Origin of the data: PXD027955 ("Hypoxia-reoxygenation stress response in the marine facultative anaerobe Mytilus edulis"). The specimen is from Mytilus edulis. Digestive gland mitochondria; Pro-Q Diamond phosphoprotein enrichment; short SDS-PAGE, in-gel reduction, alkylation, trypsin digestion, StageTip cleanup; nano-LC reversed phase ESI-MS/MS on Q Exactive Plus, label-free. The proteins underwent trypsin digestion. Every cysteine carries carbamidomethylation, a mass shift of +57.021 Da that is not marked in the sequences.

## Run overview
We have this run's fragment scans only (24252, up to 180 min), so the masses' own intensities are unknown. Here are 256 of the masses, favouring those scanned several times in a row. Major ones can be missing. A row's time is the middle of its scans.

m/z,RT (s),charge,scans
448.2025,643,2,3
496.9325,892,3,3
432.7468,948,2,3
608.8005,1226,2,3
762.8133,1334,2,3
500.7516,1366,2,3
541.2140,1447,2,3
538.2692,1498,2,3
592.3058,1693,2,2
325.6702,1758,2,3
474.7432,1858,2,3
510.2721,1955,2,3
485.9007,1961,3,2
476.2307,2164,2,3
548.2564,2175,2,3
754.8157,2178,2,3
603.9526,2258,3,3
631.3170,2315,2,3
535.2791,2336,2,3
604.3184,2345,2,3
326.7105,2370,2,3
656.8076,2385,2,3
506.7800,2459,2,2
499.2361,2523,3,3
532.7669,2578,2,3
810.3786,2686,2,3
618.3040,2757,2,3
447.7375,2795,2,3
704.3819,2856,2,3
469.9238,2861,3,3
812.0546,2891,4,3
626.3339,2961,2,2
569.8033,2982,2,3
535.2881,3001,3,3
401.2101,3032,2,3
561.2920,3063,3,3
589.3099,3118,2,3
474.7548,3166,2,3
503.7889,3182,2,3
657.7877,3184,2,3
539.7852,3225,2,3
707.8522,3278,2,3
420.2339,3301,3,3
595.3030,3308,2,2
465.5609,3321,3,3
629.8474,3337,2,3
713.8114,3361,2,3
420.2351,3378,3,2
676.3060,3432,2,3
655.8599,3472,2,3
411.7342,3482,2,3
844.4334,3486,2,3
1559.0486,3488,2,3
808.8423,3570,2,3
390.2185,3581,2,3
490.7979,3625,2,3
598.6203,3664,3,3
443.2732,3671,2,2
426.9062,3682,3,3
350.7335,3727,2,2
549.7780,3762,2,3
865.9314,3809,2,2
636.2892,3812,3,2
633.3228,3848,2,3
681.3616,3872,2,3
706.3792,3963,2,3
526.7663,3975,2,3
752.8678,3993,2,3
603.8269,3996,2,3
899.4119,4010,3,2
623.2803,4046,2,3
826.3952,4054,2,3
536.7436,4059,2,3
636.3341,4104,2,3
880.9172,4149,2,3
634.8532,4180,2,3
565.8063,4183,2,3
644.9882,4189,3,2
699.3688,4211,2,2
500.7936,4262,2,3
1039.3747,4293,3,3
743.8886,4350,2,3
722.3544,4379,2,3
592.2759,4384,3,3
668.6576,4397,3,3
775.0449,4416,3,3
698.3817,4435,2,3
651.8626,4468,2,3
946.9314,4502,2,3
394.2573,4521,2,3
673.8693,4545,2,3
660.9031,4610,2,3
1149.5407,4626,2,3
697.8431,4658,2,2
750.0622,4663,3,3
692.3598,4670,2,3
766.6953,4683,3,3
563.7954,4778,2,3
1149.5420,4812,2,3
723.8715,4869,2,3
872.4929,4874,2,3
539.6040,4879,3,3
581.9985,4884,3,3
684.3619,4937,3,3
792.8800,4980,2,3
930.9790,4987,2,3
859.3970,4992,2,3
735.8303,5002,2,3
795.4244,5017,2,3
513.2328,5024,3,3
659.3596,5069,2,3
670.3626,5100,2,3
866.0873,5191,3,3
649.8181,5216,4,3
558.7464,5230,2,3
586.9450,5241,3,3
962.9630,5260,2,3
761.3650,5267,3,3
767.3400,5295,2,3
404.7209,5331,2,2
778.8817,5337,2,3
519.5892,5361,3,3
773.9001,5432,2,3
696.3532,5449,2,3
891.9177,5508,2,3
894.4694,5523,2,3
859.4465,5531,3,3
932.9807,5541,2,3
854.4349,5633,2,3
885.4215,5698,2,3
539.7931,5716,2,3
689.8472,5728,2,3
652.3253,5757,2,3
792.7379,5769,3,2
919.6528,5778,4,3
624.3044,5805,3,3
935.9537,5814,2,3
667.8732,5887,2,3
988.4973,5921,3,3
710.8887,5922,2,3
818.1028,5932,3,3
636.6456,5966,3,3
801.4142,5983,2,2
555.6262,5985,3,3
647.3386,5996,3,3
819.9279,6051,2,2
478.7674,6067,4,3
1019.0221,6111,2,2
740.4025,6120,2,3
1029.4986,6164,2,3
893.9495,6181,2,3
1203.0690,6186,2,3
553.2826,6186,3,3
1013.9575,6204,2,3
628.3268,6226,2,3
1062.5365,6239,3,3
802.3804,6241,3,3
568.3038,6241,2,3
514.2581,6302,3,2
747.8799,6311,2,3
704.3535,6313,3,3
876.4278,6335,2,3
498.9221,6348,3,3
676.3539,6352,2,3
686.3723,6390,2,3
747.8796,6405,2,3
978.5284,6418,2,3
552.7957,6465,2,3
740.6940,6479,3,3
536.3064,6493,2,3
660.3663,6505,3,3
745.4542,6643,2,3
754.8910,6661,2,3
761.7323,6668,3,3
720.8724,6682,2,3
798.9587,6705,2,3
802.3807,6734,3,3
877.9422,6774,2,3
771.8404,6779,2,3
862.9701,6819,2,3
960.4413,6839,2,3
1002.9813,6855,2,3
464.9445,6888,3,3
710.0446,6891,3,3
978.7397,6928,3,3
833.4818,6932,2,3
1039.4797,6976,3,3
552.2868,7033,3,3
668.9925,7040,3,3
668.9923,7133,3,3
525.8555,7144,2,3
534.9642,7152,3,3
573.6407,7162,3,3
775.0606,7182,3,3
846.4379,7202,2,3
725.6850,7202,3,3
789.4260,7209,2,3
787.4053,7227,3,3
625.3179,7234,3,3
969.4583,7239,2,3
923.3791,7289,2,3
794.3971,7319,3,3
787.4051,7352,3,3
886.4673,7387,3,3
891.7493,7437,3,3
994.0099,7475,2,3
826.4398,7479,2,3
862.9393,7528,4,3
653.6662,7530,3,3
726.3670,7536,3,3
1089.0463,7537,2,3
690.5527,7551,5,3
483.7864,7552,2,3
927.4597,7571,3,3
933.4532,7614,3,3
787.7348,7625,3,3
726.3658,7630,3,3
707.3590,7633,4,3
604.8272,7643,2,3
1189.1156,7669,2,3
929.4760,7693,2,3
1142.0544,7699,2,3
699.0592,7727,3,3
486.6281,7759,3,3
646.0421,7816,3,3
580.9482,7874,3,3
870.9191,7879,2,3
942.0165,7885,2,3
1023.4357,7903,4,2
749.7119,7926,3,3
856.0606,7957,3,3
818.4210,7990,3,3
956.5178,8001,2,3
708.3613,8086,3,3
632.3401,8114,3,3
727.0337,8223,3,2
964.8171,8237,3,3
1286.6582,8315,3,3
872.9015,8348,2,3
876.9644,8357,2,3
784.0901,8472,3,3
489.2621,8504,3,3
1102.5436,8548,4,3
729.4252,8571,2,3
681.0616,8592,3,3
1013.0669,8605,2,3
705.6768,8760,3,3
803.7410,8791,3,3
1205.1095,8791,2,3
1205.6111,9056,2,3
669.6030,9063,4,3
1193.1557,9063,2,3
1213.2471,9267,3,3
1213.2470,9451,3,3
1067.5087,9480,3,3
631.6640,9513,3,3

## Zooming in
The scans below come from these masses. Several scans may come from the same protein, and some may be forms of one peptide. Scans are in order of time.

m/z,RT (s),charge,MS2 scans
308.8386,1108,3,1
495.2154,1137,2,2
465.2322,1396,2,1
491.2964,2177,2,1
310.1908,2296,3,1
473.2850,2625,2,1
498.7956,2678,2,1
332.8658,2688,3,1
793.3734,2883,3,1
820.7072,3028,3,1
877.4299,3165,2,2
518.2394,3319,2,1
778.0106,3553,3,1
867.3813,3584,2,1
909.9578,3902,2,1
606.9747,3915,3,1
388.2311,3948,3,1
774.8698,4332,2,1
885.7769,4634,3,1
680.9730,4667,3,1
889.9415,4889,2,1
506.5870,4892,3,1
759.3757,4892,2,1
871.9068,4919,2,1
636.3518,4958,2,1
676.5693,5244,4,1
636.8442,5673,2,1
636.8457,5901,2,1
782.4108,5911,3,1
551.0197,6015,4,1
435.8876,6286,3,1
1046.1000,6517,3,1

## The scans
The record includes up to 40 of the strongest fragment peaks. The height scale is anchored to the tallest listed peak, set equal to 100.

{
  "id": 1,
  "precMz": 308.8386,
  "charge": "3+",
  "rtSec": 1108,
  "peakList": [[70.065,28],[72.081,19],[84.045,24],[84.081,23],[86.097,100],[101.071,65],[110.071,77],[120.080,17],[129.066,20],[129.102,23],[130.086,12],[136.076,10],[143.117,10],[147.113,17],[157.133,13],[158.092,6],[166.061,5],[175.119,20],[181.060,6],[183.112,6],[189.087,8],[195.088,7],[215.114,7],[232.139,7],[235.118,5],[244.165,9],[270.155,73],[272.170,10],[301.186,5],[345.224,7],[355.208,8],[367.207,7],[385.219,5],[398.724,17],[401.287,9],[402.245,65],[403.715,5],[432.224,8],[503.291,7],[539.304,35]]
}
Plausible peptides:
1. GASGIHGIGR | 99%
Protein: Crustacean calcium-binding protein 23,Calcyphosin,Calcyphosin-like protein (MEDL_16816, A0A8S3RAP9)
Assignments: 175.119 = y_1, 232.139 = y_2, 345.224 = y_3, 402.245 = y_4, 539.304 = y_5, 270.155 = y_5(2+), 355.208 = y_7(2+), 398.724 = y_8(2+), 129.066 = b_2, 158.092 = y_1-NH3, 215.114 = y_2-NH3, 385.219 = y_4-NH3, 101.071 = a_2, 195.088 = int(HG), 86.097 = immonium L/I, 110.071 = immonium H

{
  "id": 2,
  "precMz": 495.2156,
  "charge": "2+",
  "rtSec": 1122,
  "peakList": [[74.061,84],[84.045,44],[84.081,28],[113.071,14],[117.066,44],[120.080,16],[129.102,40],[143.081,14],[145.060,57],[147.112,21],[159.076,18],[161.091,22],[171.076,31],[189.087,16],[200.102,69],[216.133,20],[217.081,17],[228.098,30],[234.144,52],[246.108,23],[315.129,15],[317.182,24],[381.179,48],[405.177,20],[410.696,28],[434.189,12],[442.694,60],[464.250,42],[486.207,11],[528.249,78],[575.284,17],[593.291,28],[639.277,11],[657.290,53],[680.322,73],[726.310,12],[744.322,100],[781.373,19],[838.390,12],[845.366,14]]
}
Plausible peptides:
1. SGTSEFM[Oxidation]SK | 99%
Protein: HSP90B (MEDL_30204, A0A8S3S5L7)
Assignments: 147.112 = y_1, 234.144 = y_2, 381.179 = y_3, 528.249 = y_4, 657.290 = y_5, 744.322 = y_6, 845.366 = y_7, 145.060 = b_2, 246.108 = b_3, 129.102 = y_1-H2O, 216.133 = y_2-H2O, 317.182 = y_3-CH4SO, 464.250 = y_4-CH4SO, 593.291 = y_5-CH4SO, 639.277 = y_5-H2O, 680.322 = y_6-CH4SO, 726.310 = y_6-H2O, 781.373 = y_7-CH4SO, 838.390 = y_8-CH4SO, 442.694 = y_8-H2O(2+), 228.098 = b_3-H2O, 315.129 = b_4-H2O, 117.066 = a_2, 486.207 = precursor-H2O(2+), 159.076 = int(GT), 161.091 = int(TS-CO), 171.076 = int(TS-H2O), 189.087 = int(TS), 217.081 = int(SE), 74.061 = immonium T, 84.045 = immonium E-H2O, 84.081 = immonium K-NH3, 120.080 = immonium F

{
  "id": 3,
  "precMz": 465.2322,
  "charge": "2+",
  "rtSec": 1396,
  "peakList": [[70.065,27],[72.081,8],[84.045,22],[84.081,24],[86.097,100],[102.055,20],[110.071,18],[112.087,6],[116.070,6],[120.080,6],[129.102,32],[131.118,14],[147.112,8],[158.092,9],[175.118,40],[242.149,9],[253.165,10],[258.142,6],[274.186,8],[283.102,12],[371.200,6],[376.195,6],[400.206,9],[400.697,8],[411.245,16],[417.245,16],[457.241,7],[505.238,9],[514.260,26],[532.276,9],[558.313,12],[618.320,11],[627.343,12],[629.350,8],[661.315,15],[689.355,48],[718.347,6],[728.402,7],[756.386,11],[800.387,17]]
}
Plausible peptides:
1. EGNAFHVR | 99%
Protein: ILK (MEDL_63016, A0A8S3V1Y2)
Assignments: 175.118 = y_1, 274.186 = y_2, 411.245 = y_3, 558.313 = y_4, 629.350 = y_5, 158.092 = y_1-NH3, 283.102 = b_3-H2O, 102.055 = a_1, 72.081 = immonium V, 84.045 = immonium E-H2O, 110.071 = immonium H, 112.087 = immonium R-NH3, 120.080 = immonium F
Probable second peptide in the scan: LREDLER (2+), giving 417.245 = y_3, 514.260 = b_4, 627.343 = b_5, 661.315 = y_5, 756.386 = b_6

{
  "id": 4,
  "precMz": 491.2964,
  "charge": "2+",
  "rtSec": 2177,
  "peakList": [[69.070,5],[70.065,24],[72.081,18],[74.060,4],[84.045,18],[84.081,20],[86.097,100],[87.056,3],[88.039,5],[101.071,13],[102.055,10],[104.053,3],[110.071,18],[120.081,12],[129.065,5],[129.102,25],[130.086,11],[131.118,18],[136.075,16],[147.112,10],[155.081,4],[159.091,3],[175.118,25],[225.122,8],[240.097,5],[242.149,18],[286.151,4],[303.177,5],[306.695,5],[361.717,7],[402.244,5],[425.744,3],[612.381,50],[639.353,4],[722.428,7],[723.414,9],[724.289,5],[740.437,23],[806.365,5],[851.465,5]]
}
Plausible peptides:
1. IQQPLVQR | 99%
Protein: Spectrin beta chain (MEDL_33066, A0A8S3SLQ4)
Assignments: 175.118 = y_1, 303.177 = y_2, 402.244 = y_3, 612.381 = y_5, 306.695 = y_5(2+), 740.437 = y_6, 242.149 = b_2, 286.151 = y_2-NH3, 723.414 = y_6-NH3, 851.465 = y_7-NH3, 225.122 = b_2-NH3, 70.065 = immonium P, 72.081 = immonium V, 84.045 = immonium Q-NH3, 86.097 = immonium L/I, 101.071 = immonium Q

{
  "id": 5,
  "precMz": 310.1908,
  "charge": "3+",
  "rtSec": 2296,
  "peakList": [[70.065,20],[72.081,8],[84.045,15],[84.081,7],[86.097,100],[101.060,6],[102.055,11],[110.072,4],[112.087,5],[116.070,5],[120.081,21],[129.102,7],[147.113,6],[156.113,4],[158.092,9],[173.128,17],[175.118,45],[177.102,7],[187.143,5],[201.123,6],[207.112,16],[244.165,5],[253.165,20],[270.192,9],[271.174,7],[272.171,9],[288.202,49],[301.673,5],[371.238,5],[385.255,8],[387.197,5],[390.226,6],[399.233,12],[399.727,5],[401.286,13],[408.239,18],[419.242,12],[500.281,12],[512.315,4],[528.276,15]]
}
Plausible peptides:
1. LREELLR | 50%
2. LREELIR | 50%
I/L variants: identical fragment masses.
Protein: Spectrin beta chain (MEDL_33066, A0A8S3SLQ4)
Assignments, assuming the first: 175.118 = y_1, 288.202 = y_2, 401.286 = y_3, 408.239 = y_6(2+), 270.192 = b_2, 399.233 = b_3, 528.276 = b_4, 158.092 = y_1-NH3, 271.174 = y_2-NH3, 512.315 = y_4-H2O, 399.727 = y_6-NH3(2+), 253.165 = b_2-NH3, 371.238 = a_3, 500.281 = a_4, 84.045 = immonium E-H2O, 86.097 = immonium L/I, 102.055 = immonium E, 112.087 = immonium R-NH3

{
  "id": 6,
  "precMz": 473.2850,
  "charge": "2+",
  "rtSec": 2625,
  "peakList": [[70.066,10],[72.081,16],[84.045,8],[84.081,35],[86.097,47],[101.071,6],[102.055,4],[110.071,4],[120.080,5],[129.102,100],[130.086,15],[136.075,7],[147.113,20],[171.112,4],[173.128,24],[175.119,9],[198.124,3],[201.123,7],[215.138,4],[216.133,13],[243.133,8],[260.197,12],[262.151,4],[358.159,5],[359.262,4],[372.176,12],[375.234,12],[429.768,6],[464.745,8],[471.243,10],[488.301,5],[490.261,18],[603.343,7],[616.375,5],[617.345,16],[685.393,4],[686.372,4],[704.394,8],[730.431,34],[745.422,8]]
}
Plausible peptides:
1. SKLEEVLK | 95%
2. SKLEEVIK | 5%
I/L variants: identical fragment masses.
Protein: Spectrin beta chain (MEDL_33066, A0A8S3SLQ4)
Assignments, assuming the first: 147.113 = y_1, 260.197 = y_2, 359.262 = y_3, 488.301 = y_4, 617.345 = y_5, 730.431 = y_6, 429.768 = y_7(2+), 216.133 = b_2, 686.372 = b_6, 129.102 = y_1-H2O, 130.086 = y_1-NH3, 198.124 = b_2-H2O, 358.159 = int(EEV), 372.176 = int(LEE), 471.243 = int(LEEV), 72.081 = immonium V, 84.045 = immonium E-H2O, 84.081 = immonium K-NH3, 86.097 = immonium L/I, 102.055 = immonium E
Probable second peptide in the scan: QNTLDLSR (2+), giving 175.119 = y_1, 262.151 = y_2, 375.234 = y_3, 490.261 = y_4, 603.343 = y_5, 704.394 = y_6

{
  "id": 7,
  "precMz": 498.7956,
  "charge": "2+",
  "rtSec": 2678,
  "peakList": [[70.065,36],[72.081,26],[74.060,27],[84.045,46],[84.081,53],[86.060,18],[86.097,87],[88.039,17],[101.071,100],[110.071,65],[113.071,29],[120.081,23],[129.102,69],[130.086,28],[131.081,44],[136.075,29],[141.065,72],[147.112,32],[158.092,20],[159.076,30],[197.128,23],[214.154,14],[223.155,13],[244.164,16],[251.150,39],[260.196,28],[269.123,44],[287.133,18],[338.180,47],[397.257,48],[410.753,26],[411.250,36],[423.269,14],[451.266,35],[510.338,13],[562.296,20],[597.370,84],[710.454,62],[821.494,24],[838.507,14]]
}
Plausible peptides:
1. GTQISLHLK | 99%
Protein: HSP90B (MEDL_30204, A0A8S3S5L7)
Assignments: 147.112 = y_1, 260.196 = y_2, 397.257 = y_3, 510.338 = y_4, 597.370 = y_5, 710.454 = y_6, 838.507 = y_7, 159.076 = b_2, 287.133 = b_3, 129.102 = y_1-H2O, 130.086 = y_1-NH3, 410.753 = y_7-H2O(2+), 411.250 = y_7-NH3(2+), 141.065 = b_2-H2O, 269.123 = b_3-H2O, 131.081 = a_2, 223.155 = int(LH-CO), 251.150 = int(LH), 338.180 = int(SLH), 451.266 = int(ISLH), 74.060 = immonium T, 84.045 = immonium Q-NH3, 84.081 = immonium K-NH3, 86.097 = immonium L/I, 101.071 = immonium Q, 110.071 = immonium H

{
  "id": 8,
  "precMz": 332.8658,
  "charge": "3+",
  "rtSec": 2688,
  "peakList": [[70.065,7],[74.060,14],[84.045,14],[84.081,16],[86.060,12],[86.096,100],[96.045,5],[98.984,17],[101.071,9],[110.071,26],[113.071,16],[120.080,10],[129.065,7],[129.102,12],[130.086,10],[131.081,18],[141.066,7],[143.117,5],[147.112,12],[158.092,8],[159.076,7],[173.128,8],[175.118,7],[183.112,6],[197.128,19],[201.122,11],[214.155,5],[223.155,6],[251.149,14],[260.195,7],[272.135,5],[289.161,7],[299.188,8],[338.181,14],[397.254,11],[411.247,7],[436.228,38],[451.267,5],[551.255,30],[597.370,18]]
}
Same neutral mass as scan 7, at another charge and at about the same time. The peaks in common include scan 7's b_2, y_1, y_2, y_3 and y_5.
Plausible peptides:
1. GTQISLHLK | 99%
Protein: HSP90B (MEDL_30204, A0A8S3S5L7)
Assignments: 147.112 = y_1, 74.060 = y_1(2+), 260.195 = y_2, 397.254 = y_3, 597.370 = y_5, 299.188 = y_5(2+), 159.076 = b_2, 129.102 = y_1-H2O, 130.086 = y_1-NH3, 411.247 = y_7-NH3(2+), 141.066 = b_2-H2O, 131.081 = a_2, 173.128 = int(IS-CO), 183.112 = int(IS-H2O), 201.122 = int(IS), 223.155 = int(LH-CO), 251.149 = int(LH), 338.181 = int(SLH), 451.267 = int(ISLH), 84.045 = immonium Q-NH3, 84.081 = immonium K-NH3, 86.096 = immonium L/I, 101.071 = immonium Q, 110.071 = immonium H

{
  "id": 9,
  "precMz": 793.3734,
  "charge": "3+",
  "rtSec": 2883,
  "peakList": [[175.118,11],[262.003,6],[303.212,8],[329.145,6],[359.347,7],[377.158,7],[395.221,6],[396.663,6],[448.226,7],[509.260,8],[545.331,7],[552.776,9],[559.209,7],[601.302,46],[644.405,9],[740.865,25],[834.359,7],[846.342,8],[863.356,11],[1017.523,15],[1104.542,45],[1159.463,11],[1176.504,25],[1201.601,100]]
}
Plausible peptides:
1. QEHPGGEGAQGGAPSEEDVLEKR with an M+1 precursor | 90%
Protein: alpha-1,2-Mannosidase (MEDL_53292, A0A8S3U5K1)
Assignments: 175.118 = y_1, 303.212 = y_2, 545.331 = y_4, 644.405 = y_5, 1017.523 = y_8, 509.260 = y_8(2+), 1104.542 = y_9, 552.776 = y_9(2+), 1201.601 = y_10, 601.302 = y_10(2+), 396.663 = b_8(2+), 863.356 = b_9, 1176.504 = b_13, 377.158 = b_3-H2O, 846.342 = b_9-NH3, 1159.463 = b_13-NH3

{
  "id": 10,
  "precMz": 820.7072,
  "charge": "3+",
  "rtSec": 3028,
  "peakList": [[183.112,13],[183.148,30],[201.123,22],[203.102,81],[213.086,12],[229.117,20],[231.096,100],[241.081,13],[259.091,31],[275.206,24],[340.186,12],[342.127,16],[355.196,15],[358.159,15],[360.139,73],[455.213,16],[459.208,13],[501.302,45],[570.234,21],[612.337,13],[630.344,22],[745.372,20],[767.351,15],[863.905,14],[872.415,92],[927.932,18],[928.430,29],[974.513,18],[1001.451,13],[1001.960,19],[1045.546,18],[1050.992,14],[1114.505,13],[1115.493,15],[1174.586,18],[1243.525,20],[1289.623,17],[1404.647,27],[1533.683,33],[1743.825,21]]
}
Plausible peptides:
1. TEEVEEPIEDDEATKDEPEKK | 99%
Protein: HSP90B (MEDL_30204, A0A8S3S5L7)
Assignments: 275.206 = y_2, 501.302 = y_4, 630.344 = y_5, 745.372 = y_6, 974.513 = y_8, 1045.546 = y_9, 1174.586 = y_10, 1289.623 = y_11, 1404.647 = y_12, 1533.683 = y_13, 767.351 = y_13(2+), 1743.825 = y_15, 872.415 = y_15(2+), 1001.451 = y_17(2+), 1050.992 = y_18(2+), 231.096 = b_2, 360.139 = b_3, 459.208 = b_4, 612.337 = y_5-H2O, 863.905 = y_15-NH3(2+), 927.932 = y_16-H2O(2+), 928.430 = y_16-NH3(2+), 213.086 = b_2-H2O, 342.127 = b_3-H2O, 570.234 = b_5-H2O, 203.102 = a_2, 201.123 = int(EV-CO), 229.117 = int(EV), 241.081 = int(EE-H2O), 259.091 = int(EE), 340.186 = int(EPI), 355.196 = int(PEK), 358.159 = int(EEV), 455.213 = int(VEEP), 1001.960 = y_17(2+)+i

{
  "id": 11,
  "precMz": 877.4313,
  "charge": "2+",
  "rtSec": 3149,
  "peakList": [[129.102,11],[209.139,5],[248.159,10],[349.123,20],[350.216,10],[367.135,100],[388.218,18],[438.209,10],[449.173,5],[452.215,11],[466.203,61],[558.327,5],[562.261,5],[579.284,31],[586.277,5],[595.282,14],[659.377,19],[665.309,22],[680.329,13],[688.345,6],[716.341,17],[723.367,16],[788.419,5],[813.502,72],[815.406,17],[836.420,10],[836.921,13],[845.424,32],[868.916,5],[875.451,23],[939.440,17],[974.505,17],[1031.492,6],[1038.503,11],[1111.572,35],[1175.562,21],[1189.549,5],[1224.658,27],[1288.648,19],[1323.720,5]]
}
Plausible peptides:
1. DNHVLHVTDTGIGM[Oxidation]TK | 99%
Protein: HSP90B (MEDL_30204, A0A8S3S5L7)
Assignments: 248.159 = y_2, 452.215 = y_4, 723.367 = y_7, 939.440 = y_9, 1038.503 = y_10, 1175.562 = y_11, 1288.648 = y_12, 367.135 = b_3, 466.203 = b_4, 579.284 = b_5, 716.341 = b_6, 815.406 = b_7, 1031.492 = b_9, 1189.549 = b_11, 595.282 = b_11(2+), 680.329 = b_13(2+), 129.102 = y_1-H2O, 388.218 = y_4-CH4SO, 974.505 = y_10-CH4SO, 1111.572 = y_11-CH4SO, 1224.658 = y_12-CH4SO, 1323.720 = y_13-CH4SO, 349.123 = b_3-H2O, 449.173 = b_4-NH3, 562.261 = b_5-NH3, 586.277 = b_11-H2O(2+), 438.209 = a_4, 688.345 = a_6, 845.424 = precursor-CH4SO(2+), 868.916 = precursor-NH3(2+), 350.216 = int(HVL)

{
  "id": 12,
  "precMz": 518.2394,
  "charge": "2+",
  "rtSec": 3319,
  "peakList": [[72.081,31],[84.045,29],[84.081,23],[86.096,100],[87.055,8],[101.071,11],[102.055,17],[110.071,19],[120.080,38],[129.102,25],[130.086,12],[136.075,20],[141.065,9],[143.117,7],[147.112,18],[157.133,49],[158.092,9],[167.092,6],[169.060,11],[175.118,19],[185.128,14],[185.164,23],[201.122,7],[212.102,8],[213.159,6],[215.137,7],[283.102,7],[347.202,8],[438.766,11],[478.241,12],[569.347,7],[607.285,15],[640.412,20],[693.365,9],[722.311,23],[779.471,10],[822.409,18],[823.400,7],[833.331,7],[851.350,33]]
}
Plausible peptides:
1. ALEDEMTAR | 90%
Protein: Spectrin beta chain (MEDL_33066, A0A8S3SLQ4)
Assignments: 175.118 = y_1, 347.202 = y_3, 478.241 = y_4, 607.285 = y_5, 722.311 = y_6, 851.350 = y_7, 185.128 = b_2, 158.092 = y_1-NH3, 157.133 = a_2, 84.045 = immonium E-H2O, 86.096 = immonium L/I, 102.055 = immonium E

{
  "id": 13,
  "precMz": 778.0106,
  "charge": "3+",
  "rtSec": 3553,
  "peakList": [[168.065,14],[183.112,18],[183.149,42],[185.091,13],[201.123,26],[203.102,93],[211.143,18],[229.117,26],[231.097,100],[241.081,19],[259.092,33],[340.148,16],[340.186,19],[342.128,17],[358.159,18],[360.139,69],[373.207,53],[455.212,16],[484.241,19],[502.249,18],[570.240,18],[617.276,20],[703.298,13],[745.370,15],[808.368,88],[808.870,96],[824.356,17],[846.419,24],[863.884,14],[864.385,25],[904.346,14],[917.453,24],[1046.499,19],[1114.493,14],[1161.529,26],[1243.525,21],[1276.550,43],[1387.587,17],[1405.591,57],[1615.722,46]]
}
Relative to scan 10, the neutral mass is about 128.09 Da lighter. Shared peaks include scan 10's b_2 and b_3. Shifted by that mass: scan 10's y_4 to 373.207 (y_3 here), y_5 to 502.249 (y_4 here), y_6 to 617.276 (y_5 here), y_8 to 846.419 (y_7 here), y_9 to 917.453 (y_8 here).
Plausible peptides:
1. TEEVEEPIEDDEATKDEPEK | 99%
Protein: HSP90B (MEDL_30204, A0A8S3S5L7)
Assignments: 373.207 = y_3, 502.249 = y_4, 617.276 = y_5, 745.370 = y_6, 846.419 = y_7, 917.453 = y_8, 1046.499 = y_9, 1161.529 = y_10, 1276.550 = y_11, 1405.591 = y_12, 703.298 = y_12(2+), 1615.722 = y_14, 808.368 = y_14(2+), 231.097 = b_2, 360.139 = b_3, 484.241 = y_4-H2O, 1387.587 = y_12-H2O, 863.884 = y_15-H2O(2+), 342.128 = b_3-H2O, 570.240 = b_5-H2O, 203.102 = a_2, 183.149 = int(PI-CO), 201.123 = int(EV-CO), 211.143 = int(PI), 229.117 = int(EV), 241.081 = int(EE-H2O), 259.092 = int(EE), 340.148 = int(EEV-H2O), 340.186 = int(EPI), 358.159 = int(EEV), 455.212 = int(VEEP), 808.870 = y_14(2+)+i, 864.385 = y_15-H2O(2+)+i

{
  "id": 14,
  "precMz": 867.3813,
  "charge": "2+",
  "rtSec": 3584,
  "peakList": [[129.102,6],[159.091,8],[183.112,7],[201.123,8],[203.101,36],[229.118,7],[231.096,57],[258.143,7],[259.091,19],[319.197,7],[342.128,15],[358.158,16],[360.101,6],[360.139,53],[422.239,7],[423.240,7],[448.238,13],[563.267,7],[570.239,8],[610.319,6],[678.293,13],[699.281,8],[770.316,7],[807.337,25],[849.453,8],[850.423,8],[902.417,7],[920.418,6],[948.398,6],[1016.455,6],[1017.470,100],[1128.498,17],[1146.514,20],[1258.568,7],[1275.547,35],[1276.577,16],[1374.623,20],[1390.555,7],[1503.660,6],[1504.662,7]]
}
Relative to scan 13, this peptide measures about 598.26 Da lighter. Shared peaks include scan 13's b_2 and b_3. Moved by the same mass: that scan's y_8 to 319.197 (y_3 here), y_9 to 448.238 (y_4 here), y_10 to 563.267 (y_5 here), y_11 to 678.293 (y_6 here), y_12 to 807.337 (y_7 here).
Plausible peptides:
1. TEEVEEPIEDDEATK | 99%
Protein: HSP90B (MEDL_30204, A0A8S3S5L7)
Assignments: 319.197 = y_3, 448.238 = y_4, 563.267 = y_5, 678.293 = y_6, 807.337 = y_7, 920.418 = y_8, 1017.470 = y_9, 1146.514 = y_10, 1275.547 = y_11, 1374.623 = y_12, 1503.660 = y_13, 231.096 = b_2, 360.139 = b_3, 129.102 = y_1-H2O, 902.417 = y_8-H2O, 1128.498 = y_10-H2O, 342.128 = b_3-H2O, 570.239 = b_5-H2O, 699.281 = b_6-H2O, 203.101 = a_2, 201.123 = int(EV-CO), 229.118 = int(EV), 259.091 = int(EE), 358.158 = int(EEV), 360.101 = int(EDD), 1504.662 = y_13+i

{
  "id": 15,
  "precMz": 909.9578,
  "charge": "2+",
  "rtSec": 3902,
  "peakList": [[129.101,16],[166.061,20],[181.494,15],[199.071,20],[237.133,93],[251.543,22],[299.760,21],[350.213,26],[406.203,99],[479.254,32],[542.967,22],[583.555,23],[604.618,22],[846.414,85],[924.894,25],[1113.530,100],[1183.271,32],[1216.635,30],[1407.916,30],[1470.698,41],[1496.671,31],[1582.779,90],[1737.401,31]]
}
Plausible peptides:
1. VHLENLGAHDIVDGSSR | 90%
Protein: Spectrin beta chain (MEDL_33066, A0A8S3SLQ4)
Assignments: 406.203 = y_4, 1113.530 = y_11, 1582.779 = y_15, 237.133 = b_2, 350.213 = b_3, 479.254 = b_4, 1470.698 = b_14

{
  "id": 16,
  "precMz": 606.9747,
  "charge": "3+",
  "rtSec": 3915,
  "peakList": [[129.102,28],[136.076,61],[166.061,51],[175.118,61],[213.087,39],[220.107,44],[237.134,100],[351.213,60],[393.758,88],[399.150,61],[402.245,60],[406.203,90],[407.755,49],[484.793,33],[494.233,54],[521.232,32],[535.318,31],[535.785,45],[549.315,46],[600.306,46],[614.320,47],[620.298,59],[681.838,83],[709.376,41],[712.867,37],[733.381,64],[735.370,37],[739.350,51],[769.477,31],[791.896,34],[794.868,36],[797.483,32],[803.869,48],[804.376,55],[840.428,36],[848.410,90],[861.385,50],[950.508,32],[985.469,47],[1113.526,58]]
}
Same neutral mass as scan 15, in a different charge state and at about the same time. The peaks in common include that scan's b_2, y_4 and y_11.
Plausible peptides:
1. VHLENLGAHDIVDGSSR | 99%
Protein: Spectrin beta chain (MEDL_33066, A0A8S3SLQ4)
Assignments: 175.118 = y_1, 406.203 = y_4, 521.232 = y_5, 620.298 = y_6, 733.381 = y_7, 848.410 = y_8, 985.469 = y_9, 1113.526 = y_11, 791.896 = y_15(2+), 237.134 = b_2, 600.306 = b_11(2+), 494.233 = int(HLEN)

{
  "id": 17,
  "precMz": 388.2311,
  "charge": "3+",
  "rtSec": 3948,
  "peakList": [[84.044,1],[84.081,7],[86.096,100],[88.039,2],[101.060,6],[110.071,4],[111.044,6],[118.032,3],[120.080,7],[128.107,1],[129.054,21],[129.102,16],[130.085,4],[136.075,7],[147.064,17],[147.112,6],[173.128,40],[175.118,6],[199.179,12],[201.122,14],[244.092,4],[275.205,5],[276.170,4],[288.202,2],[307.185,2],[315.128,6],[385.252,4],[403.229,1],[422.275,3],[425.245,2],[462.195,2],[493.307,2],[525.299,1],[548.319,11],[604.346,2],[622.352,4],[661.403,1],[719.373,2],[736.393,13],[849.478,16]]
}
Plausible peptides:
1. ISIINEAFKK | 99%
Protein: Crustacean calcium-binding protein 23,Calcyphosin,Calcyphosin-like protein (MEDL_16816, A0A8S3RAP9)
Assignments: 147.112 = y_1, 275.205 = y_2, 422.275 = y_3, 493.307 = y_4, 622.352 = y_5, 736.393 = y_6, 849.478 = y_7, 425.245 = y_7(2+), 525.299 = y_9(2+), 201.122 = b_2, 129.102 = y_1-H2O, 130.085 = y_1-NH3, 604.346 = y_5-H2O, 719.373 = y_6-NH3, 173.128 = a_2, 244.092 = int(NE), 276.170 = int(FK), 315.128 = int(NEA), 462.195 = int(NEAF), 84.044 = immonium E-H2O, 84.081 = immonium K-NH3, 86.096 = immonium L/I, 120.080 = immonium F

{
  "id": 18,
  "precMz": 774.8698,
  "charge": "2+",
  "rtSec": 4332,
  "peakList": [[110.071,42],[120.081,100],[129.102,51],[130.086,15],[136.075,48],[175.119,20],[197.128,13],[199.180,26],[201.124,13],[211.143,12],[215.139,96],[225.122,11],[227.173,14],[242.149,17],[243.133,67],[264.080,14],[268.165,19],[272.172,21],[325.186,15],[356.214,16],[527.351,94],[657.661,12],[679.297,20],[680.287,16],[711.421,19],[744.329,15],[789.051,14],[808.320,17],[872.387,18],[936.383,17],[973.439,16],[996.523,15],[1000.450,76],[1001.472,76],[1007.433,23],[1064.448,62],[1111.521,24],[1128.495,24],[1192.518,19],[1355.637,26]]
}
Plausible peptides:
1. ELLQGAQEM[Oxidation]EMPR with an M+1 precursor | 50%
2. ELLQGAQEMEM[Oxidation]PR with an M+1 precursor | 35%
The fragments leave the site open.
Protein: Uncharacterized protein (MEDL_57897, A0A8S3UKT8)
Assignments, assuming the first: 175.119 = y_1, 272.172 = y_2, 679.297 = y_5, 808.320 = y_6, 936.383 = y_7, 1007.433 = y_8, 1064.448 = y_9, 1192.518 = y_10, 243.133 = b_2, 356.214 = b_3, 744.329 = y_6-CH4SO, 872.387 = y_7-CH4SO, 1000.450 = y_9-CH4SO, 225.122 = b_2-H2O, 1128.495 = b_10-NH3, 215.139 = a_2

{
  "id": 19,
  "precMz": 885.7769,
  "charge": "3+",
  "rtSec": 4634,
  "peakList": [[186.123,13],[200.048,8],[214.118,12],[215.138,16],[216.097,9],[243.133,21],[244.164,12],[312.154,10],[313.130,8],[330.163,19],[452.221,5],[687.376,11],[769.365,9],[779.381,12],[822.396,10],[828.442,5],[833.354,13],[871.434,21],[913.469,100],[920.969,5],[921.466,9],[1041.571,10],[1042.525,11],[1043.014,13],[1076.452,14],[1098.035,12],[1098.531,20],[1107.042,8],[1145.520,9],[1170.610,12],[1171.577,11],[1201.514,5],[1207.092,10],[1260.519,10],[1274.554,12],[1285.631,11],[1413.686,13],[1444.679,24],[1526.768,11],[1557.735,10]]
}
Plausible peptides:
1. LESLQN[Deamidated]EADKLQDEKPEEAQAIR | 65%
2. LESLQ[Deamidated]NEADKLQDEKPEEAQAIR | 20%
The fragments leave the site open.
Protein: Spectrin beta chain (MEDL_33066, A0A8S3SLQ4)
Assignments, assuming the first: 687.376 = y_6, 913.469 = y_8, 1041.571 = y_9, 1170.610 = y_10, 1285.631 = y_11, 1413.686 = y_12, 1526.768 = y_13, 920.969 = y_16(2+), 1043.014 = y_18(2+), 1107.042 = y_19(2+), 1207.092 = y_21(2+), 243.133 = b_2, 330.163 = b_3, 1098.035 = y_19-H2O(2+), 1098.531 = y_19-NH3(2+), 312.154 = b_3-H2O, 215.138 = a_2, 921.466 = y_16(2+)+i

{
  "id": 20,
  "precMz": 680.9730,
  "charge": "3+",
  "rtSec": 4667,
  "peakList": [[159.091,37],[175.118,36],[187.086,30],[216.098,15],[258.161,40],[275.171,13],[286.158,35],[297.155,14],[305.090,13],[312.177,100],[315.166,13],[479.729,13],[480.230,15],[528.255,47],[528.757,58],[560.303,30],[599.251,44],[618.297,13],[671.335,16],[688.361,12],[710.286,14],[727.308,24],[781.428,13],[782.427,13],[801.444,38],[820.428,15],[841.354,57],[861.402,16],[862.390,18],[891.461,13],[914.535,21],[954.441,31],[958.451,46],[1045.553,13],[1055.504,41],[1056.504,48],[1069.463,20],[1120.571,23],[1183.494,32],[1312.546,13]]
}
Plausible peptides:
1. VWLDNTENDLNQGDDHR | 99%
Protein: ILK (MEDL_63016, A0A8S3V1Y2)
Assignments: 175.118 = y_1, 312.177 = y_2, 599.251 = y_5, 727.308 = y_6, 841.354 = y_7, 954.441 = y_8, 1069.463 = y_9, 1183.494 = y_10, 1312.546 = y_11, 286.158 = b_2, 710.286 = y_6-NH3, 258.161 = a_2, 216.098 = int(NT), 159.091 = immonium W
Probable second peptide in the scan: VSQMIIQGLDQK (2+), giving 275.171 = y_2, 315.166 = b_3, 560.303 = y_5, 688.361 = y_6, 801.444 = y_7

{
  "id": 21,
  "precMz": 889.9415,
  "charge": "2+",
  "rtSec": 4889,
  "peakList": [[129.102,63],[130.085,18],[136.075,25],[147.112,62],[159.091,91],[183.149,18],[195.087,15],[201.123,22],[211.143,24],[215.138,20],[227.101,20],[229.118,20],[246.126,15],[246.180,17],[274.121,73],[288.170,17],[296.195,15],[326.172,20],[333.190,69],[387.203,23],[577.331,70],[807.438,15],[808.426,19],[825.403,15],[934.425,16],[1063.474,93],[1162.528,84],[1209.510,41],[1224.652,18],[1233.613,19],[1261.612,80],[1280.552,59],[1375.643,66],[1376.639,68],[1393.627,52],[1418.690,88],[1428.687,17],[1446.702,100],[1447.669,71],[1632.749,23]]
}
Plausible peptides:
1. EINYREEEVVNAWK | 99%
Protein: Spectrin beta chain (MEDL_33066, A0A8S3SLQ4)
Assignments: 147.112 = y_1, 333.190 = y_2, 825.403 = y_13(2+), 934.425 = b_7, 1063.474 = b_8, 1162.528 = b_9, 1261.612 = b_10, 1375.643 = b_11, 1446.702 = b_12, 1632.749 = b_13, 129.102 = y_1-H2O, 130.085 = y_1-NH3, 387.203 = y_3-NH3, 1428.687 = b_12-H2O, 215.138 = a_2, 1233.613 = a_10, 1418.690 = a_12, 201.123 = int(EV-CO), 229.118 = int(EV), 136.075 = immonium Y, 159.091 = immonium W, 1376.639 = b_11+i

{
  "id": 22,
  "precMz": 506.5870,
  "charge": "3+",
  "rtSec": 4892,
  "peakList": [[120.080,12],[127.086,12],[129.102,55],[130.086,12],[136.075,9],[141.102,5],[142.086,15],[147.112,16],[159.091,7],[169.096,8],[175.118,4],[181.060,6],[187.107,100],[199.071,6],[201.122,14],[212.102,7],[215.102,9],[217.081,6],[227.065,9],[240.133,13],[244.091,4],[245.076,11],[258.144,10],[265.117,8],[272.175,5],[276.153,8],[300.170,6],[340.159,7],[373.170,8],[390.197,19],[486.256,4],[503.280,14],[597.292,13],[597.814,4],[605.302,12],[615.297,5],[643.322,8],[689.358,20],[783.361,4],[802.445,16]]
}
Plausible peptides:
1. DVEDEKLWINEK | 99%
Protein: Spectrin beta chain (MEDL_33066, A0A8S3SLQ4)
Assignments: 147.112 = y_1, 276.153 = y_2, 390.197 = y_3, 503.280 = y_4, 689.358 = y_5, 802.445 = y_6, 215.102 = b_2, 129.102 = y_1-H2O, 130.086 = y_1-NH3, 258.144 = y_2-H2O, 373.170 = y_3-NH3, 486.256 = y_4-NH3, 643.322 = y_10-H2O(2+), 187.107 = a_2, 217.081 = int(ED-CO), 227.065 = int(ED-H2O), 244.091 = int(NE), 245.076 = int(ED), 272.175 = int(LW-CO), 300.170 = int(LW), 159.091 = immonium W

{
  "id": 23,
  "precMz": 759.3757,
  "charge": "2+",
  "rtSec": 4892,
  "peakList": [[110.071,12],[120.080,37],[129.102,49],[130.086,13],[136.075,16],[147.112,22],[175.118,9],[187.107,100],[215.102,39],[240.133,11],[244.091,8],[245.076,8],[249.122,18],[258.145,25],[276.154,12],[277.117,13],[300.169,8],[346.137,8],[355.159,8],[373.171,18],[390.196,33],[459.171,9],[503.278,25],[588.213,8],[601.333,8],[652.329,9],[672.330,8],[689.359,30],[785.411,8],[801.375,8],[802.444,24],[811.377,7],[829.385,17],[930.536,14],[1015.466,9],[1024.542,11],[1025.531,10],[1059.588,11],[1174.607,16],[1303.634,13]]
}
The same neutral mass as scan 22, in a different charge state and at about the same time. Recurring here: scan 22's b_2, y_1, y_2, y_3, y_4, y_5 and y_6.
Plausible peptides:
1. DVEDEKLWINEK | 99%
Protein: Spectrin beta chain (MEDL_33066, A0A8S3SLQ4)
Assignments: 147.112 = y_1, 276.154 = y_2, 390.196 = y_3, 503.278 = y_4, 689.359 = y_5, 802.444 = y_6, 930.536 = y_7, 1059.588 = y_8, 1174.607 = y_9, 1303.634 = y_10, 652.329 = y_10(2+), 215.102 = b_2, 459.171 = b_4, 588.213 = b_5, 829.385 = b_7, 1015.466 = b_8, 129.102 = y_1-H2O, 130.086 = y_1-NH3, 258.145 = y_2-H2O, 373.171 = y_3-NH3, 672.330 = y_5-NH3, 785.411 = y_6-NH3, 811.377 = b_7-H2O, 187.107 = a_2, 244.091 = int(NE), 245.076 = int(ED), 300.169 = int(LW)

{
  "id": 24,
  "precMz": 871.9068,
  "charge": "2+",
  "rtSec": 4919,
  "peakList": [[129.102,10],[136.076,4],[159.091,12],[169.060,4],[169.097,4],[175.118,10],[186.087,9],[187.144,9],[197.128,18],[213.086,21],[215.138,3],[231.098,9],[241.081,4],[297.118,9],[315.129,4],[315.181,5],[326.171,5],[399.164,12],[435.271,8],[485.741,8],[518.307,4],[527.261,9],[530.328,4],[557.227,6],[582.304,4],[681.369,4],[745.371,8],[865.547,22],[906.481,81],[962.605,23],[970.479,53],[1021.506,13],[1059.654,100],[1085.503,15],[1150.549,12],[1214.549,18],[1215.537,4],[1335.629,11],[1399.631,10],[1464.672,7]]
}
Plausible peptides:
1. ITEGQEDPQYM[Oxidation]FLR | 99%
Protein: Spectrin beta chain (MEDL_33066, A0A8S3SLQ4)
Assignments: 175.118 = y_1, 435.271 = y_3, 582.304 = y_4, 745.371 = y_5, 970.479 = y_7, 485.741 = y_7(2+), 1085.503 = y_8, 1214.549 = y_9, 1399.631 = y_11, 215.138 = b_2, 518.307 = y_4-CH4SO, 681.369 = y_5-CH4SO, 906.481 = y_7-CH4SO, 1021.506 = y_8-CH4SO, 1150.549 = y_9-CH4SO, 1335.629 = y_11-CH4SO, 1464.672 = y_12-CH4SO, 197.128 = b_2-H2O, 326.171 = b_3-H2O, 187.144 = a_2, 297.118 = int(EGQ-H2O), 315.129 = int(EGQ), 136.076 = immonium Y

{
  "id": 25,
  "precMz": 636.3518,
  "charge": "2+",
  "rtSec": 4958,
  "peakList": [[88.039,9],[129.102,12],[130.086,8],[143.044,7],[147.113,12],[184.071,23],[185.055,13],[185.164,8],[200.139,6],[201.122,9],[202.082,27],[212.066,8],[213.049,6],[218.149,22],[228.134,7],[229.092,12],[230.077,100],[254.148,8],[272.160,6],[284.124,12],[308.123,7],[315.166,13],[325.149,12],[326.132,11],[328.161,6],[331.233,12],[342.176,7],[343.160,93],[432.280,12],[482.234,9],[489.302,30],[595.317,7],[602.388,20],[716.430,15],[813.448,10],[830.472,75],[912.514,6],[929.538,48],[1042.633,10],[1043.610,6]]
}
Plausible peptides:
1. NDLVNNLGTIAK | 99%
Protein: HSP90B (MEDL_30204, A0A8S3S5L7)
Assignments: 147.113 = y_1, 218.149 = y_2, 331.233 = y_3, 432.280 = y_4, 489.302 = y_5, 602.388 = y_6, 716.430 = y_7, 830.472 = y_8, 929.538 = y_9, 1042.633 = y_10, 230.077 = b_2, 343.160 = b_3, 129.102 = y_1-H2O, 130.086 = y_1-NH3, 200.139 = y_2-H2O, 201.122 = y_2-NH3, 813.448 = y_8-NH3, 912.514 = y_9-NH3, 212.066 = b_2-H2O, 213.049 = b_2-NH3, 325.149 = b_3-H2O, 326.132 = b_3-NH3, 202.082 = a_2, 315.166 = a_3, 228.134 = int(NL), 229.092 = int(NN), 254.148 = int(LGT-H2O), 272.160 = int(LGT), 328.161 = int(VNN), 342.176 = int(NNL), 88.039 = immonium D

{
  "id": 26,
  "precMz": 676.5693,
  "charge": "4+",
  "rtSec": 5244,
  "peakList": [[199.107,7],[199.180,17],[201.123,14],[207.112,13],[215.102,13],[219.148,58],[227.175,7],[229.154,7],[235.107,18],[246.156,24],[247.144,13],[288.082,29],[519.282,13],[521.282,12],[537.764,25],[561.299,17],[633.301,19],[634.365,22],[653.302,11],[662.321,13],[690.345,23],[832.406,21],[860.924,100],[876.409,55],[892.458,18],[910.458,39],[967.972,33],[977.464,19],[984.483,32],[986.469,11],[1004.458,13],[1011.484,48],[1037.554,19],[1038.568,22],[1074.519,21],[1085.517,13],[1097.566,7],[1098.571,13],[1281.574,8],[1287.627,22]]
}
Plausible peptides:
1. FVDGDFSDVGGYRPCEQEVIKER with an M+1 precursor | 90%
Protein: Spectrin beta chain (MEDL_33066, A0A8S3SLQ4)
Assignments: 1287.627 = y_10, 832.406 = y_13(2+), 860.924 = y_14(2+), 910.458 = y_15(2+), 967.972 = y_16(2+), 1011.484 = y_17(2+), 247.144 = b_2, 219.148 = a_2, 288.082 = int(DGD)

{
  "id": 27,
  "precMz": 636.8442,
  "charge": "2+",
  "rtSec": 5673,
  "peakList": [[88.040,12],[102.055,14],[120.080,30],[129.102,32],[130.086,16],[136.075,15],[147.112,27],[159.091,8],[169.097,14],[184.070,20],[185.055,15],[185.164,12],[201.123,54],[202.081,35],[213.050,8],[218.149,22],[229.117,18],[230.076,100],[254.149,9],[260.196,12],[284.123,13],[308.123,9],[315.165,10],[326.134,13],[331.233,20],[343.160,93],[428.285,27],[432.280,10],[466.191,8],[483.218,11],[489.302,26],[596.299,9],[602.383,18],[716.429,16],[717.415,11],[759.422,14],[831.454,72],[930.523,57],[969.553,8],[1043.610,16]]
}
Against scan 25, this peptide measures about 0.98 Da heavier. Shared peaks include that scan's b_3, y_1, y_2, y_3, y_4, y_5, y_6 and y_7. Moved by the same mass: that scan's y_8 to 831.454, y_9 to 930.523, y_10 to 1043.610.
Plausible peptides:
1. NDLVN[Deamidated]NLGTIAK | 50%
2. NDLVNN[Deamidated]LGTIAK | 45%
The fragments leave the site open.
Protein: HSP90B (MEDL_30204, A0A8S3S5L7)
Assignments, assuming the first: 147.112 = y_1, 218.149 = y_2, 331.233 = y_3, 432.280 = y_4, 489.302 = y_5, 602.383 = y_6, 716.429 = y_7, 831.454 = y_8, 930.523 = y_9, 1043.610 = y_10, 230.076 = b_2, 343.160 = b_3, 129.102 = y_1-H2O, 130.086 = y_1-NH3, 201.123 = y_2-NH3, 213.050 = b_2-NH3, 326.134 = b_3-NH3, 202.081 = a_2, 315.165 = a_3, 229.117 = int(DL), 88.040 = immonium D

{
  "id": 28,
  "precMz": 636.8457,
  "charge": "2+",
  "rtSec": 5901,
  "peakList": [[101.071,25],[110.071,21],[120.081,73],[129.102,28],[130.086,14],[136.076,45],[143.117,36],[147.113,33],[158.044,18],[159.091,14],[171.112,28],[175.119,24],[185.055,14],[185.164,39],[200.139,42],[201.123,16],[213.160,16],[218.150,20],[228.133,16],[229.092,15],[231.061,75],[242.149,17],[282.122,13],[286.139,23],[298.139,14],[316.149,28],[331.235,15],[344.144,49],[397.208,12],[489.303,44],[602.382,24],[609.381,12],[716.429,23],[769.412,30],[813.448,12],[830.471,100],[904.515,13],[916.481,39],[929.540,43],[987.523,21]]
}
Against scan 25, the neutral mass is about 0.99 Da heavier. Shared peaks include that scan's y_1, y_2, y_3, y_5, y_6, y_7, y_8 and y_9. Shifted by that mass: that scan's b_2 to 231.061, b_3 to 344.144.
Plausible peptides:
1. N[Deamidated]DLVNNLGTIAK | 98%
Protein: HSP90B (MEDL_30204, A0A8S3S5L7)
Assignments: 147.113 = y_1, 218.150 = y_2, 331.235 = y_3, 489.303 = y_5, 602.382 = y_6, 716.429 = y_7, 830.471 = y_8, 929.540 = y_9, 231.061 = b_2, 344.144 = b_3, 129.102 = y_1-H2O, 130.086 = y_1-NH3, 200.139 = y_2-H2O, 201.123 = y_2-NH3, 813.448 = y_8-NH3, 316.149 = a_3, 143.117 = int(LG-CO), 171.112 = int(LG), 185.164 = int(LV-CO), 213.160 = int(LV), 228.133 = int(NL), 229.092 = int(NN)

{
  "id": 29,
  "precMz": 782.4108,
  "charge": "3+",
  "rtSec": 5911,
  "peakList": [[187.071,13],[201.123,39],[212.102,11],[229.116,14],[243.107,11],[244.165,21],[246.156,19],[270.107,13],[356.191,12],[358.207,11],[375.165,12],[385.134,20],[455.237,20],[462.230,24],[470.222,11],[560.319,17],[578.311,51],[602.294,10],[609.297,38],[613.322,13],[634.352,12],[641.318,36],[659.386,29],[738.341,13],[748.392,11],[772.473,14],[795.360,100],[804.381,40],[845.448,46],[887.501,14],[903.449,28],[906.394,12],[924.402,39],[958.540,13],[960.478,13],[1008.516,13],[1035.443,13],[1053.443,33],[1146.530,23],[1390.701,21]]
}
Plausible peptides:
1. EVLNQIEKPDGLYPNYLNPK with an M+1 precursor | 85%
Protein: alpha-1,2-Mannosidase (MEDL_53292, A0A8S3U5K1)
Assignments: 244.165 = y_2, 358.207 = y_3, 634.352 = y_5, 748.392 = y_6, 845.448 = y_7, 1008.516 = y_8, 1390.701 = y_12, 229.116 = b_2, 201.123 = a_2, 270.107 = int(PDG), 356.191 = int(LNQ), 375.165 = int(YPN), 470.222 = int(EKPD), 602.294 = int(PNYLN)

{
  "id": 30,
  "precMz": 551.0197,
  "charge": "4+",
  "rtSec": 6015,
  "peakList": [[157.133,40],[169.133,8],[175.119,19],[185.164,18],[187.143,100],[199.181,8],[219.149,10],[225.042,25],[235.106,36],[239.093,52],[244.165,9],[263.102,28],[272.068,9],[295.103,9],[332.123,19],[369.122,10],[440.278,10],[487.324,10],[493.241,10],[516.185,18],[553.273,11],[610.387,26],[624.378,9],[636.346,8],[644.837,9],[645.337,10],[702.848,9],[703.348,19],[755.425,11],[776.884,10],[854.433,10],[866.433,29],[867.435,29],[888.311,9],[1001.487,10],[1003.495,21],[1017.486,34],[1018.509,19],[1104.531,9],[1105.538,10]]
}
Plausible peptides:
1. TIIVHDDGNSFDMMHNLIK with an M+1 precursor | 85%
Protein: HLCS (MEDL_61780, A0A8S3V5B8)
Assignments: 187.143 = y_3(2+), 487.324 = y_4, 244.165 = y_4(2+), 624.378 = y_5, 755.425 = y_6, 1001.487 = y_8

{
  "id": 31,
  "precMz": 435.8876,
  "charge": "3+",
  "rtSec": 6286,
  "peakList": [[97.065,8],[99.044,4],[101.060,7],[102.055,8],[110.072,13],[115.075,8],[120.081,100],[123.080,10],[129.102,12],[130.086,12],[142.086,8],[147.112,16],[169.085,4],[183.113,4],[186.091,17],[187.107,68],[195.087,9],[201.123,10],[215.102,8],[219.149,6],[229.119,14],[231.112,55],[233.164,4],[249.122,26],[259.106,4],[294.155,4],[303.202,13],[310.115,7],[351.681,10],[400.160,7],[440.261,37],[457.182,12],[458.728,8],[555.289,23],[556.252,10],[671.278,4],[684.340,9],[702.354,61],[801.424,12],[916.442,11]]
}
Plausible peptides:
1. EFLDVFDHGVK | 99%
Protein: Crustacean calcium-binding protein 23,Calcyphosin,Calcyphosin-like protein (MEDL_16816, A0A8S3RAP9)
Assignments: 147.112 = y_1, 303.202 = y_3, 440.261 = y_4, 555.289 = y_5, 702.354 = y_6, 351.681 = y_6(2+), 801.424 = y_7, 916.442 = y_8, 458.728 = y_8(2+), 129.102 = y_1-H2O, 130.086 = y_1-NH3, 684.340 = y_6-H2O, 259.106 = b_2-H2O, 102.055 = a_1, 249.122 = a_2, 187.107 = int(DV-CO), 195.087 = int(HG), 201.123 = int(LD-CO), 215.102 = int(DV), 229.119 = int(LD), 294.155 = int(HGV), 310.115 = int(DHG), 400.160 = int(FDH), 457.182 = int(FDHG), 110.072 = immonium H, 120.081 = immonium F

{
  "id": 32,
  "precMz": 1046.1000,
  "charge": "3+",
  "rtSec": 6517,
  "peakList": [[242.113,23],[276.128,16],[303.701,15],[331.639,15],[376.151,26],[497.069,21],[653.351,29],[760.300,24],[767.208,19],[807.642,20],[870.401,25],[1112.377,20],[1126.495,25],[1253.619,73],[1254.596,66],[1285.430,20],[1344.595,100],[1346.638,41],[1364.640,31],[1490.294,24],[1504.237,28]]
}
Plausible peptides: no peptide assigned

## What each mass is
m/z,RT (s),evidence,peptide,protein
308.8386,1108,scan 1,GASGIHGIGR,"Crustacean calcium-binding protein 23,Calcyphosin,Calcyphosin-like protein (A0A8S3RAP9)"
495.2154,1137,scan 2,SGTSEFM[Oxidation]SK,HSP90B (A0A8S3S5L7)
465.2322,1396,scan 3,EGNAFHVR,ILK (A0A8S3V1Y2)
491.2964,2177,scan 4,IQQPLVQR,Spectrin beta chain (A0A8S3SLQ4)
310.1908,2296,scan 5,LREELLR (I or L uncertain),Spectrin beta chain (A0A8S3SLQ4)
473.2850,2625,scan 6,SKLEEVLK,Spectrin beta chain (A0A8S3SLQ4)
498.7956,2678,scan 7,GTQISLHLK,HSP90B (A0A8S3S5L7)
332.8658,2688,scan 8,GTQISLHLK,HSP90B (A0A8S3S5L7)
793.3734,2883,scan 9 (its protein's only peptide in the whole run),QEHPGGEGAQGGAPSEEDVLEKR with an M+1 precursor,"alpha-1,2-Mannosidase (A0A8S3U5K1) (rests on one peptide)"
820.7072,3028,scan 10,TEEVEEPIEDDEATKDEPEKK,HSP90B (A0A8S3S5L7)
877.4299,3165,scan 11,DNHVLHVTDTGIGM[Oxidation]TK,HSP90B (A0A8S3S5L7)
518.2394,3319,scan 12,ALEDEMTAR,Spectrin beta chain (A0A8S3SLQ4)
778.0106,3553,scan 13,TEEVEEPIEDDEATKDEPEK,HSP90B (A0A8S3S5L7)
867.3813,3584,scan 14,TEEVEEPIEDDEATK,HSP90B (A0A8S3S5L7)
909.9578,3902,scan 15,VHLENLGAHDIVDGSSR,Spectrin beta chain (A0A8S3SLQ4)
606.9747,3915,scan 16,VHLENLGAHDIVDGSSR,Spectrin beta chain (A0A8S3SLQ4)
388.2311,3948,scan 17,ISIINEAFKK,"Crustacean calcium-binding protein 23,Calcyphosin,Calcyphosin-like protein (A0A8S3RAP9)"
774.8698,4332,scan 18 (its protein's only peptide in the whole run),ELLQGAQEM[Oxidation]EMPR with an M+1 precursor (site uncertain),Uncharacterized protein (A0A8S3UKT8) (rests on one peptide)
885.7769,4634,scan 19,LESLQN[Deamidated]EADKLQDEKPEEAQAIR (site uncertain),Spectrin beta chain (A0A8S3SLQ4)
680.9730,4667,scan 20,VWLDNTENDLNQGDDHR,ILK (A0A8S3V1Y2)
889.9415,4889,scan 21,EINYREEEVVNAWK,Spectrin beta chain (A0A8S3SLQ4)
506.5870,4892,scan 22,DVEDEKLWINEK,Spectrin beta chain (A0A8S3SLQ4)
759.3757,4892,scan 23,DVEDEKLWINEK,Spectrin beta chain (A0A8S3SLQ4)
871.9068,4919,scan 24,ITEGQEDPQYM[Oxidation]FLR,Spectrin beta chain (A0A8S3SLQ4)
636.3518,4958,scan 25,NDLVNNLGTIAK,HSP90B (A0A8S3S5L7)
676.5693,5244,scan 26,FVDGDFSDVGGYRPCEQEVIKER with an M+1 precursor,Spectrin beta chain (A0A8S3SLQ4)
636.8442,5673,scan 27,NDLVN[Deamidated]NLGTIAK (site uncertain),HSP90B (A0A8S3S5L7)
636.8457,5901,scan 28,N[Deamidated]DLVNNLGTIAK,HSP90B (A0A8S3S5L7)
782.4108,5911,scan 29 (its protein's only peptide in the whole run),EVLNQIEKPDGLYPNYLNPK with an M+1 precursor,"alpha-1,2-Mannosidase (A0A8S3U5K1) (rests on one peptide)"
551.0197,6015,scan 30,TIIVHDDGNSFDMMHNLIK with an M+1 precursor,HLCS (A0A8S3V5B8)
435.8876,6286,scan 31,EFLDVFDHGVK,"Crustacean calcium-binding protein 23,Calcyphosin,Calcyphosin-like protein (A0A8S3RAP9)"
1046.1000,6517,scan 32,unknown,-

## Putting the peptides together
- Scans 1, 17 and 31: 3 peptides of Crustacean calcium-binding protein 23,Calcyphosin,Calcyphosin-like protein (MEDL_16816, A0A8S3RAP9). These scans cover residues 16-25, 92-101 and 140-150 of its 186 residues.
- Scans 2, 7, 8, 10, 11, 13, 14, 25, 27 and 28: 7 peptides of HSP90B (MEDL_30204, A0A8S3S5L7). These scans cover residues 143-179, 245-253 and 287-307 of its 312 residues.
- Scans 3 and 20: 2 peptides of ILK (MEDL_63016, A0A8S3V1Y2). These scans cover residues 10-34 of its 417 residues.
- Scans 4, 5, 6, 12, 15, 16, 19, 21, 22, 23, 24 and 26: 10 peptides of Spectrin beta chain (MEDL_33066, A0A8S3SLQ4). These scans cover residues 122-138, 358-364, 542-564, 634-642, 922-944, 1038-1051, 1381-1388, 1404-1415, 1602-1609 and 1791-1804 of its 2323 residues.
- Scans 9 and 29: 2 peptides of alpha-1,2-Mannosidase (MEDL_53292, A0A8S3U5K1). These scans cover residues 164-186 and 369-388 of its 640 residues.